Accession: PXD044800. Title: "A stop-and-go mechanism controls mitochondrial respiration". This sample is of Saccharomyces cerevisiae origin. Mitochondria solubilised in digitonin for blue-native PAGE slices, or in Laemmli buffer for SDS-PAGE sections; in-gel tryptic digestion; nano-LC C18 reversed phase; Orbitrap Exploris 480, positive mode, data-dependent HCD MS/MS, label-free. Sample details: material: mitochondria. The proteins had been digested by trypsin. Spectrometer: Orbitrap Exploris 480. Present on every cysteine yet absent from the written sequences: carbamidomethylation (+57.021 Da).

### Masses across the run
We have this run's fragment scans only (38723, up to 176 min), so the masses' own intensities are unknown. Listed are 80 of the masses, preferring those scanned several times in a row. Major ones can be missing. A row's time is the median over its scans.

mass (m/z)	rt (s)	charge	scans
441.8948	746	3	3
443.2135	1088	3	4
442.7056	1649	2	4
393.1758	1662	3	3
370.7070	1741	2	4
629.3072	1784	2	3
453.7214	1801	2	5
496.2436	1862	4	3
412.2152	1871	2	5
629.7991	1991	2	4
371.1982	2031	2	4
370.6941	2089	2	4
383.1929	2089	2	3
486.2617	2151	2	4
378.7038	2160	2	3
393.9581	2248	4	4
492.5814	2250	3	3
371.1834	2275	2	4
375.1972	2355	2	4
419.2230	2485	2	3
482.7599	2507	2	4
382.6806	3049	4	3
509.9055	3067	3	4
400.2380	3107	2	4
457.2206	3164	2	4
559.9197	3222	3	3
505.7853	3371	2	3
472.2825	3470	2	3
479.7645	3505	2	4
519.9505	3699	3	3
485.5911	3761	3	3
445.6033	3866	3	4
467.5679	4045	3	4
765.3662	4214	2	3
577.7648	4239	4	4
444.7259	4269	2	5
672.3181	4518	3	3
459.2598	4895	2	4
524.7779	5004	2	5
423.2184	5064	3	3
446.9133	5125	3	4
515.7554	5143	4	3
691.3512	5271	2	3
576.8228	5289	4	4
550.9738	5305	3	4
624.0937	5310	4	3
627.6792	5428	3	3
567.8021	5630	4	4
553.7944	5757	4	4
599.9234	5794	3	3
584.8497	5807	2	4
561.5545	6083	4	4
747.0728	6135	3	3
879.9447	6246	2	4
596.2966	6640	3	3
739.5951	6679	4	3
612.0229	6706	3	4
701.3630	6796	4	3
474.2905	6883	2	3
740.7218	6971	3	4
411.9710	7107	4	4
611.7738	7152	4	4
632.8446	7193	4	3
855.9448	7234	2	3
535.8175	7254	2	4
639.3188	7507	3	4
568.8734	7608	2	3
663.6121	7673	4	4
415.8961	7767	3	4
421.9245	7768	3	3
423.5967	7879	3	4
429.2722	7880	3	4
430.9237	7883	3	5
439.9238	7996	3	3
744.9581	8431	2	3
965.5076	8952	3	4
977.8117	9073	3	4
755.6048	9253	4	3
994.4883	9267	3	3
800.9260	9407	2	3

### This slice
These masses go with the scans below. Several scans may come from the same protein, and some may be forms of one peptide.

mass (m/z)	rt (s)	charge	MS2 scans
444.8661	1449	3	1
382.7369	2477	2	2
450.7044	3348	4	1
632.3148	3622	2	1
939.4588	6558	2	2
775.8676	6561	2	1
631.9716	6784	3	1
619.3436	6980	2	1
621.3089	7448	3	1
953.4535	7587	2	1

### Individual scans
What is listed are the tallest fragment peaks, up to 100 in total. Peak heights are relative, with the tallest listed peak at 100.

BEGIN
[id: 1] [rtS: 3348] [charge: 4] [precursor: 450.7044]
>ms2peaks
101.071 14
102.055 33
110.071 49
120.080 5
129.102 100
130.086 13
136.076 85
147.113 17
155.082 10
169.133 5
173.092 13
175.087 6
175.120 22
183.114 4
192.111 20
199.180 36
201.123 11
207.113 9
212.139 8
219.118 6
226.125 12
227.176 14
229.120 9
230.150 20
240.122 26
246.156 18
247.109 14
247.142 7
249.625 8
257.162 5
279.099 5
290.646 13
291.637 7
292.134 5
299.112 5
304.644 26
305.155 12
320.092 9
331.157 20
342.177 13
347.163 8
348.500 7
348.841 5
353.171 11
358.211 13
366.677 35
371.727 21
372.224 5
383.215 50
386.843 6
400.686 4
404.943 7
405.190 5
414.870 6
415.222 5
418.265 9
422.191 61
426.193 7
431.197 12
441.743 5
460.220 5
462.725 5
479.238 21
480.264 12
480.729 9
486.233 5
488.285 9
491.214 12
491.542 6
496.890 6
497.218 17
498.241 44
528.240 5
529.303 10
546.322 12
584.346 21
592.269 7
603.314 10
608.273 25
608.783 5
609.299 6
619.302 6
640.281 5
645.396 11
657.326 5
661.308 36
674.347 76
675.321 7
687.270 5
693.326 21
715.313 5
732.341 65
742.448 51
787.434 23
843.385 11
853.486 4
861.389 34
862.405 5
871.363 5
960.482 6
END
Interpreted peaks: 175.120 [y1 +R], 246.156 [y2 +A], 383.215 [y3 +H], 192.111 [y3²⁺], 498.241 [y4 +D], 249.625 [y4²⁺], 661.308 [y5 +Y], 331.157 [y5²⁺], 732.341 [y6 +A], 366.677 [y6²⁺], 861.389 [y7 +E], 431.197 [y7²⁺], 480.729 [y8²⁺ +V], 640.281 [y11²⁺ +GDM[+15.9949]], 230.150 [b2 +TK], 358.211 [b3 +Q], 693.326 [b6 +YGD], 347.163 [b6²⁺], 715.313 [y6-NH3], 843.385 [y7-H2O], 422.191 [y7-H2O²⁺], 608.273 [y11-CH4SO²⁺], 212.139 [b2-H2O], 675.321 [b6-H2O], 201.123 [internal VE-CO], 229.120 [internal VE], 257.162 [internal KQ], 279.099 [internal YD], 320.092 [internal GDM[+15.9949]], 101.071 [Q immonium], 102.055 [E immonium], 110.071 [H immonium], 136.076 [Y immonium]
Best hit: TKQYGDM[+15.9949]VEAYDHAR
ID confidence: confident
From: Small ribosomal subunit protein mS23 (RSM25, P40496)

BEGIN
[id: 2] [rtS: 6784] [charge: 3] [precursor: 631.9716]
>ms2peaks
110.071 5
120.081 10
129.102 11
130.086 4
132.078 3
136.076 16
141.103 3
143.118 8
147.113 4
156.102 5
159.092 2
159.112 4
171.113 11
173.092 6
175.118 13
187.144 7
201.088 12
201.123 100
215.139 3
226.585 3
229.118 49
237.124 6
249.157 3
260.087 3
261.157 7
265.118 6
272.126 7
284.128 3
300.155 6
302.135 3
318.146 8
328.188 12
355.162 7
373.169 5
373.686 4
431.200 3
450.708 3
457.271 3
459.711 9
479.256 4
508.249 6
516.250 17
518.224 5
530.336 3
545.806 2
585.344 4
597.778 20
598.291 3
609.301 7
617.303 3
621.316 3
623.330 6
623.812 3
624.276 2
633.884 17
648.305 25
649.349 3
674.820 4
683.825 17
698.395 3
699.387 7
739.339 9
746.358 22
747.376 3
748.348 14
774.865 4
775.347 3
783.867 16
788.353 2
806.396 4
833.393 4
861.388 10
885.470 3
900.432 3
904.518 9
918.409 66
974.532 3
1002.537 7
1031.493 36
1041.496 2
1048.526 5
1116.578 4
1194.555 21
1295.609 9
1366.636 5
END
Interpreted peaks: 175.118 [y1 +R], 508.249 [y4 +M[+31.9898]AV], 609.301 [y5 +T], 746.358 [y6 +H], 373.686 [y6²⁺], 861.388 [y7 +D], 431.200 [y7²⁺], 918.409 [y8 +G], 459.711 [y8²⁺], 1031.493 [y9 +L], 516.250 [y9²⁺], 1194.555 [y10 +Y], 597.778 [y10²⁺], 1295.609 [y11 +T], 648.305 [y11²⁺], 1366.636 [y12 +A], 683.825 [y12²⁺], 748.348 [y13²⁺ +E], 783.867 [y14²⁺ +A], 833.393 [y15²⁺ +V], 229.118 [b2 +DI], 328.188 [b3 +V], 775.347 [b14²⁺], 450.708 [y8-H2O²⁺], 674.820 [y12-H2O²⁺], 739.339 [y13-H2O²⁺], 774.865 [y14-H2O²⁺], 201.123 [a2], 143.118 [internal VA-CO], 171.113 [internal VA], 173.092 [internal AT], 201.088 [internal AE], 237.124 [internal TY-CO], 265.118 [internal TY], 272.126 [internal AEA], 300.155 [internal VAE], 302.135 [internal EAT], 373.169 [internal AEAT], 110.071 [H immonium], 136.076 [Y immonium]
Best hit: DIVAEATYLGDHTM[+31.9898]AVR
ID confidence: fairly confident
From: Cytochrome c oxidase subunit 3 (COX3, P00420)

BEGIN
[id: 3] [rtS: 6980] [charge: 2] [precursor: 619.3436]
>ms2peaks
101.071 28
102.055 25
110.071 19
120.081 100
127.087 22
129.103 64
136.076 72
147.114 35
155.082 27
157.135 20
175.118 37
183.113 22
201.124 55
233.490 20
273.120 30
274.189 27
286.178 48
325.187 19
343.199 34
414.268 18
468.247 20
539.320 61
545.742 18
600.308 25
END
Interpreted peaks: no ion series assigned
Best hit: unknown

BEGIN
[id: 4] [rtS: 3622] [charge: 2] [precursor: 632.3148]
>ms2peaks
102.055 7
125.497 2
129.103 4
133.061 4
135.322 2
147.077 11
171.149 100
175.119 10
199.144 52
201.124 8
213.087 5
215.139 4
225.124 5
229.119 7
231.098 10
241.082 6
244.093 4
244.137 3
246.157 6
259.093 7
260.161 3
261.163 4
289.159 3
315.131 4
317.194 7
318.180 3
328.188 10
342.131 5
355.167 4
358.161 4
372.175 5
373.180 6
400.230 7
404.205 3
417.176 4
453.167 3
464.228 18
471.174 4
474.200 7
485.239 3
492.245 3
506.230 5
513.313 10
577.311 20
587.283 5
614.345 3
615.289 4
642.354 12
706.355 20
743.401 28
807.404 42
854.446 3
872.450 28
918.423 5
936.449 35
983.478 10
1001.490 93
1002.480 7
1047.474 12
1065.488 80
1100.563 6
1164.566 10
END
Interpreted peaks: 175.119 [y1 +R], 246.157 [y2 +A], 317.194 [y3 +A], 464.228 [y4 +M[+15.9949]], 577.311 [y5 +L], 289.159 [y5²⁺], 706.355 [y6 +E], 807.404 [y7 +T], 404.205 [y7²⁺], 936.449 [y8 +E], 1065.488 [y9 +E], 1164.566 [y10 +V], 199.144 [b2 +VV], 328.188 [b3 +E], 400.230 [y4-CH4SO], 513.313 [y5-CH4SO], 642.354 [y6-CH4SO], 743.401 [y7-CH4SO], 872.450 [y8-CH4SO], 918.423 [y8-H2O], 1001.490 [y9-CH4SO], 1047.474 [y9-H2O], 1100.563 [y10-CH4SO], 171.149 [a2], 201.124 [internal VE-CO], 213.087 [internal ET-H2O], 229.119 [internal VE], 231.098 [internal ET], 241.082 [internal EE-H2O], 259.093 [internal EE], 358.161 [internal VEE], 102.055 [E immonium]
Best hit: VVEETELM[+15.9949]AAR
ID confidence: confident
From: Small ribosomal subunit protein mS23 (RSM25, P40496)

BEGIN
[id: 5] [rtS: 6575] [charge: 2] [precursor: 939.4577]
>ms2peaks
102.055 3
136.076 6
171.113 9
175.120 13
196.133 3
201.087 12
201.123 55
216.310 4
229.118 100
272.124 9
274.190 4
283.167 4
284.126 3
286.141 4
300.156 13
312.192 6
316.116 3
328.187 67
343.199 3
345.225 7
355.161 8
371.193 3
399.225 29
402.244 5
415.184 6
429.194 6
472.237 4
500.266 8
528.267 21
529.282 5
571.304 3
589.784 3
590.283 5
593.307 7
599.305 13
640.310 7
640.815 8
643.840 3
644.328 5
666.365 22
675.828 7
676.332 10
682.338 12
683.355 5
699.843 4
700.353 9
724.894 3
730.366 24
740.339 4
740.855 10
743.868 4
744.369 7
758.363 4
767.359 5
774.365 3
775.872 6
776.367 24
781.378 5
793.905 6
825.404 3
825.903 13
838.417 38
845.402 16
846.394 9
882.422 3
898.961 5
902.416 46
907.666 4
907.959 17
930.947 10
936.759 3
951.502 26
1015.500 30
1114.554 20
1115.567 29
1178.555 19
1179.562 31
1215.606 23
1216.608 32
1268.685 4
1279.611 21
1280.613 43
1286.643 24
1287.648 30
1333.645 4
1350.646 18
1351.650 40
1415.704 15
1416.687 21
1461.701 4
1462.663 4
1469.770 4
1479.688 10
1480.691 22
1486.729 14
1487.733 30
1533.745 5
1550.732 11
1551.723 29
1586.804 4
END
Compared with scan 2, the neutral mass is about 15.99 Da lighter. The peaks in common include scan 2's b2, b3 and y1. Shifted by that mass, divided by the ion's charge: that scan's b14²⁺ to 767.359, y5 to 593.307, y6 to 730.366, y7 to 845.402, y8 to 902.416.
Interpreted peaks: 175.120 [y1 +R], 274.190 [y2 +V], 345.225 [y3 +A], 593.307 [y5 +TM[+15.9949]], 730.366 [y6 +H], 845.402 [y7 +D], 902.416 [y8 +G], 1015.500 [y9 +L], 1178.555 [y10 +Y], 589.784 [y10²⁺], 1279.611 [y11 +T], 640.310 [y11²⁺], 1350.646 [y12 +A], 675.828 [y12²⁺], 1479.688 [y13 +E], 1550.732 [y14 +A], 775.872 [y14²⁺], 825.404 [y15²⁺ +V], 229.118 [b2 +DI], 328.187 [b3 +V], 399.225 [b4 +A], 528.267 [b5 +E], 599.305 [b6 +A], 700.353 [b7 +T], 767.359 [b14²⁺], 666.365 [y6-CH4SO], 838.417 [y8-CH4SO], 951.502 [y9-CH4SO], 1215.606 [y11-CH4SO], 1286.643 [y12-CH4SO], 1461.701 [y13-H2O], 1462.663 [y13-NH3], 1486.729 [y14-CH4SO], 743.868 [y14-CH4SO²⁺], 682.338 [b7-H2O], 201.123 [a2], 930.947 [precursor-NH3²⁺], 171.113 [internal VA], 201.087 [internal AE], 272.124 [internal AEA], 286.141 [internal LGD], 300.156 [internal VAE], 371.193 [internal VAEA], 102.055 [E immonium], 136.076 [Y immonium], 640.815 [y11²⁺ isotope], 676.332 [y12²⁺ isotope], 744.369 [y14-CH4SO²⁺ isotope], 1216.608 [y11-CH4SO isotope], 1287.648 [y12-CH4SO isotope]
Best hit: DIVAEATYLGDHTM[+15.9949]AVR
ID confidence: confident
From: Cytochrome c oxidase subunit 3 (COX3, P00420)

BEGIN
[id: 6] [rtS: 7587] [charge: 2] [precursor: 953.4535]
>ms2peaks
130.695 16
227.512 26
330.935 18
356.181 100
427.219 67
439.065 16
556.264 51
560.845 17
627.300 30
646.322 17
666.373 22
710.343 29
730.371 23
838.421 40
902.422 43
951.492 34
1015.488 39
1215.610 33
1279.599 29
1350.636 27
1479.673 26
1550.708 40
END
Interpreted peaks: 730.371 [y6], 902.422 [y8 +GD], 1015.488 [y9 +L], 1279.599 [y11 +TY], 1350.636 [y12 +A], 1479.673 [y13 +E], 1550.708 [y14 +A], 356.181 [b3 +[+27.9949]-DIV], 427.219 [b4 +A], 556.264 [b5 +E], 627.300 [b6 +A], 951.492 [y9-CH4SO], 1215.610 [y11-CH4SO], 710.343 [b7-H2O]
Best hit: [+27.9949]-DIVAEATYLGDHTM[+15.9949]AVR
ID confidence: tentative
From: Cytochrome c oxidase subunit 3 (COX3, P00420), if the peptide is right

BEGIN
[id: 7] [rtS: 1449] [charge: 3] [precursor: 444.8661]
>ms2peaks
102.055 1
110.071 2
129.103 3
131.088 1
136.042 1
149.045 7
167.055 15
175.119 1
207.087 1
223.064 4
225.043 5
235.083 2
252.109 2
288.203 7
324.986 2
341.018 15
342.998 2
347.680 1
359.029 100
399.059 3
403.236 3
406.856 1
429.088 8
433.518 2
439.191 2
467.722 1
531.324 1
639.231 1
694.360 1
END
Interpreted peaks: 175.119 [y1 +R], 288.203 [y2 +L], 531.324 [y4 +KD], 694.360 [y5 +M[+31.9898]], 347.680 [y5²⁺], 252.109 [b2 +NH], 639.231 [b5 +EEE], 467.722 [y7-H2O²⁺], 235.083 [b2-NH3], 439.191 [precursor-NH3³⁺], 102.055 [E immonium], 110.071 [H immonium]
Best hit: NHEEEM[+31.9898]KDLR
ID confidence: tentative
From: Keratin, type I cytoskeletal 10 (KRT10, P13645, Homo sapiens) (or a close relative), a common contaminant, if the peptide is right

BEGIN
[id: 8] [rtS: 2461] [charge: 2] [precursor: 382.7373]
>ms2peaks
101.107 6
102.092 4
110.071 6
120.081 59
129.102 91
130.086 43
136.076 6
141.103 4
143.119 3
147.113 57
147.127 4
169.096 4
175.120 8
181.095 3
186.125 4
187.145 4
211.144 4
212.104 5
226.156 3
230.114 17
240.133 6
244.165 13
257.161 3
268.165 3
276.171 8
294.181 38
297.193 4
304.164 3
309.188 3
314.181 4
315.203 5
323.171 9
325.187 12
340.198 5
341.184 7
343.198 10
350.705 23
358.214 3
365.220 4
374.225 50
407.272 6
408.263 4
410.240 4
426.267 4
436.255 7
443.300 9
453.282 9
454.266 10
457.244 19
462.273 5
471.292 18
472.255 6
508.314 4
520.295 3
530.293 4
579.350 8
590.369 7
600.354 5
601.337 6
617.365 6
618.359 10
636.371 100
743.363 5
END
Interpreted peaks: 147.113 [y1 +K], 294.181 [y2 +F], 508.314 [y4 +TL], 579.350 [y5 +A], 636.371 [y6 +G], 186.125 [b2 +KG], 257.161 [b3 +A], 471.292 [b5 +TL], 618.359 [b6 +F], 129.102 [y1-H2O], 130.086 [y1-NH3], 276.171 [y2-H2O], 169.096 [b2-NH3], 240.133 [b3-NH3], 340.198 [b4-H2O], 341.184 [b4-NH3], 453.282 [b5-H2O], 454.266 [b5-NH3], 600.354 [b6-H2O], 601.337 [b6-NH3], 101.107 [a1], 443.300 [a5], 590.369 [a6], 374.225 [precursor-NH3²⁺], 212.104 [internal GAT-H2O], 230.114 [internal GAT], 343.198 [internal GATL], 120.081 [F immonium]
Best hit: KGATLFK
ID confidence: confident
From: Cytochrome c isoform 1 (CYC1, P00044) (or a close relative)

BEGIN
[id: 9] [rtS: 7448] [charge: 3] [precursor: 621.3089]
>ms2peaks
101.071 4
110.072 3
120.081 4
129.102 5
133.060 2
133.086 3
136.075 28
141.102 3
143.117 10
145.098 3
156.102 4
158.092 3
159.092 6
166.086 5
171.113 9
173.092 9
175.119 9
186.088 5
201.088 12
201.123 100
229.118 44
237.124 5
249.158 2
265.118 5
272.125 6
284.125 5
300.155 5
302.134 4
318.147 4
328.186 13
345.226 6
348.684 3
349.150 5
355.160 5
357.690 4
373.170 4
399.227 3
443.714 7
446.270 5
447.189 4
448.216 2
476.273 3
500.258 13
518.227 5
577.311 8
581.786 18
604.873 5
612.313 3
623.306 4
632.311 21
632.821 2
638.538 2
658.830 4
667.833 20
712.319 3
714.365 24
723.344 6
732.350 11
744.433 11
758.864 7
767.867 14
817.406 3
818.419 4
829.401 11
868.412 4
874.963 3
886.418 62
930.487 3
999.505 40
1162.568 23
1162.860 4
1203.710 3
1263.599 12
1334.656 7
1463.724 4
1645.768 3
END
Compared with scan 5, the neutral mass is about 16.00 Da lighter. Recurring here: that scan's b2, b3, b4, y1 and y3. Moved by the same mass: scan 5's y5 to 577.311, y6 to 714.365, y7 to 829.401, y8 to 886.418, y9 to 999.505.
Interpreted peaks: 175.119 [y1 +R], 345.226 [y3 +AV], 476.273 [y4 +M], 577.311 [y5 +T], 714.365 [y6 +H], 357.690 [y6²⁺], 829.401 [y7 +D], 886.418 [y8 +G], 443.714 [y8²⁺], 999.505 [y9 +L], 500.258 [y9²⁺], 1162.568 [y10 +Y], 581.786 [y10²⁺], 1263.599 [y11 +T], 632.311 [y11²⁺], 1334.656 [y12 +A], 667.833 [y12²⁺], 732.350 [y13²⁺ +E], 767.867 [y14²⁺ +A], 817.406 [y15²⁺ +V], 229.118 [b2 +DI], 328.186 [b3 +V], 399.227 [b4 +A], 158.092 [y1-NH3], 348.684 [y6-H2O²⁺], 868.412 [y8-H2O], 623.306 [y11-H2O²⁺], 658.830 [y12-H2O²⁺], 723.344 [y13-H2O²⁺], 758.864 [y14-H2O²⁺], 201.123 [a2], 143.117 [internal VA-CO], 145.098 [internal AT-CO], 171.113 [internal VA], 173.092 [internal AT], 201.088 [internal AE], 237.124 [internal TY-CO], 265.118 [internal TY], 272.125 [internal AEA], 284.125 [internal EAT-H2O], 300.155 [internal VAE], 302.134 [internal EAT], 373.170 [internal AEAT], 110.072 [H immonium], 136.075 [Y immonium]
Best hit: DIVAEATYLGDHTMAVR
ID confidence: confident
From: Cytochrome c oxidase subunit 3 (COX3, P00420)

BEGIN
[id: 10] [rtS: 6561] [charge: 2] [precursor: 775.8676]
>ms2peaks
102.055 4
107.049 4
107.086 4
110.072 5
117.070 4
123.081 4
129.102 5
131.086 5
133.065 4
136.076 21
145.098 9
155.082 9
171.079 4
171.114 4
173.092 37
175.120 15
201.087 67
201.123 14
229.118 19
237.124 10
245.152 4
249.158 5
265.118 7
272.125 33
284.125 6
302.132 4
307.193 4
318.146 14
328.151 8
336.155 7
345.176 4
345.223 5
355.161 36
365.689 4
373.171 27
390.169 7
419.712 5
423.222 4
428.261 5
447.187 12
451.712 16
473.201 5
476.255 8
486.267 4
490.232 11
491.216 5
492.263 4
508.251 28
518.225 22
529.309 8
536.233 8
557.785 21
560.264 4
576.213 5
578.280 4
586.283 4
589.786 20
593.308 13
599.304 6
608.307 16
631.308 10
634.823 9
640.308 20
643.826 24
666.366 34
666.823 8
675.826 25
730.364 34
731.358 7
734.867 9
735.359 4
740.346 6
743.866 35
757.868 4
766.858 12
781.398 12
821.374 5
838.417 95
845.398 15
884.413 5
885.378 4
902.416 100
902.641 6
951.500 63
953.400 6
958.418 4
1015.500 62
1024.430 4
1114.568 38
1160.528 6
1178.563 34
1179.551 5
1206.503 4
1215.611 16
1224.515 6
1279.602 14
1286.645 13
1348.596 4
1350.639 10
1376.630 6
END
Relative to scan 5, the neutral mass is about 327.18 Da lighter. Recurring here: scan 5's y8, y9, y10, y10²⁺, y11, y11²⁺, y12 and y12²⁺. Moved by the same mass: scan 5's b5 to 201.087 (b2 here), b6 to 272.125 (b3 here), b7 to 373.171 (b4 here).
Interpreted peaks: 175.120 [y1 +R], 345.223 [y3 +AV], 492.263 [y4 +M[+15.9949]], 593.308 [y5 +T], 730.364 [y6 +H], 845.398 [y7 +D], 902.416 [y8 +G], 451.712 [y8²⁺], 1015.500 [y9 +L], 508.251 [y9²⁺], 1178.563 [y10 +Y], 589.786 [y10²⁺], 1279.602 [y11 +T], 640.308 [y11²⁺], 1350.639 [y12 +A], 675.826 [y12²⁺], 740.346 [y13²⁺ +E], 201.087 [b2 +AE], 272.125 [b3 +A], 373.171 [b4 +T], 536.233 [b5 +Y], 821.374 [b8 +LGD], 958.418 [b9 +H], 1206.503 [b11 +TM[+15.9949]], 1376.630 [b13 +AV], 428.261 [y4-CH4SO], 529.309 [y5-CH4SO], 666.366 [y6-CH4SO], 781.398 [y7-CH4SO], 838.417 [y8-CH4SO], 884.413 [y8-H2O], 885.378 [y8-NH3], 419.712 [y8-CH4SO²⁺], 951.500 [y9-CH4SO], 476.255 [y9-CH4SO²⁺], 1114.568 [y10-CH4SO], 557.785 [y10-CH4SO²⁺], 1215.611 [y11-CH4SO], 608.307 [y11-CH4SO²⁺], 1286.645 [y12-CH4SO], 643.826 [y12-CH4SO²⁺], 666.823 [y12-H2O²⁺], 355.161 [b4-H2O], 518.225 [b5-H2O], 631.308 [b6-H2O], 173.092 [a2], 345.176 [a4], 743.866 [precursor-CH4SO²⁺], 766.858 [precursor-H2O²⁺], 171.114 [internal LG], 237.124 [internal TY-CO], 265.118 [internal TY], 284.125 [internal EAT-H2O], 302.132 [internal EAT], 318.146 [internal M[+15.9949]AV], 336.155 [internal ATY], 102.055 [E immonium], 110.072 [H immonium], 136.076 [Y immonium]
Best hit: AEATYLGDHTM[+15.9949]AVR
ID confidence: confident
From: Cytochrome c oxidase subunit 3 (COX3, P00420)

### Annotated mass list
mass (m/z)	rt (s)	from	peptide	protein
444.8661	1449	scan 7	NHEEEM[+31.9898]KDLR (only a guess)	KRT10 of Homo sapiens (or a close relative), a contaminant, if the peptide is right
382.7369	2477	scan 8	KGATLFK	CYC1 (or a close relative)
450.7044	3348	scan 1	TKQYGDM[+15.9949]VEAYDHAR	RSM25
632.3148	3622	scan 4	VVEETELM[+15.9949]AAR	RSM25
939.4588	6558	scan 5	DIVAEATYLGDHTM[+15.9949]AVR	COX3
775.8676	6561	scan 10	AEATYLGDHTM[+15.9949]AVR	COX3
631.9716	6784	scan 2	DIVAEATYLGDHTM[+31.9898]AVR	COX3
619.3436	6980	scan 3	not assigned	-
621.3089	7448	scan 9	DIVAEATYLGDHTMAVR	COX3
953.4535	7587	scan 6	[+27.9949]-DIVAEATYLGDHTM[+15.9949]AVR (only a guess)	COX3, if the peptide is right

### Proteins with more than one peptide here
- Scans 1 and 4: 2 peptides of Small ribosomal subunit protein mS23 (RSM25, P40496). These scans cover residues 159-173 and 224-234 of its 264 residues.
- Scans 2, 5, 9 and 10: 2 peptides of Cytochrome c oxidase subunit 3 (COX3, P00420). These scans cover residues 68-84 of its 269 residues. Scan 6 may belong here too.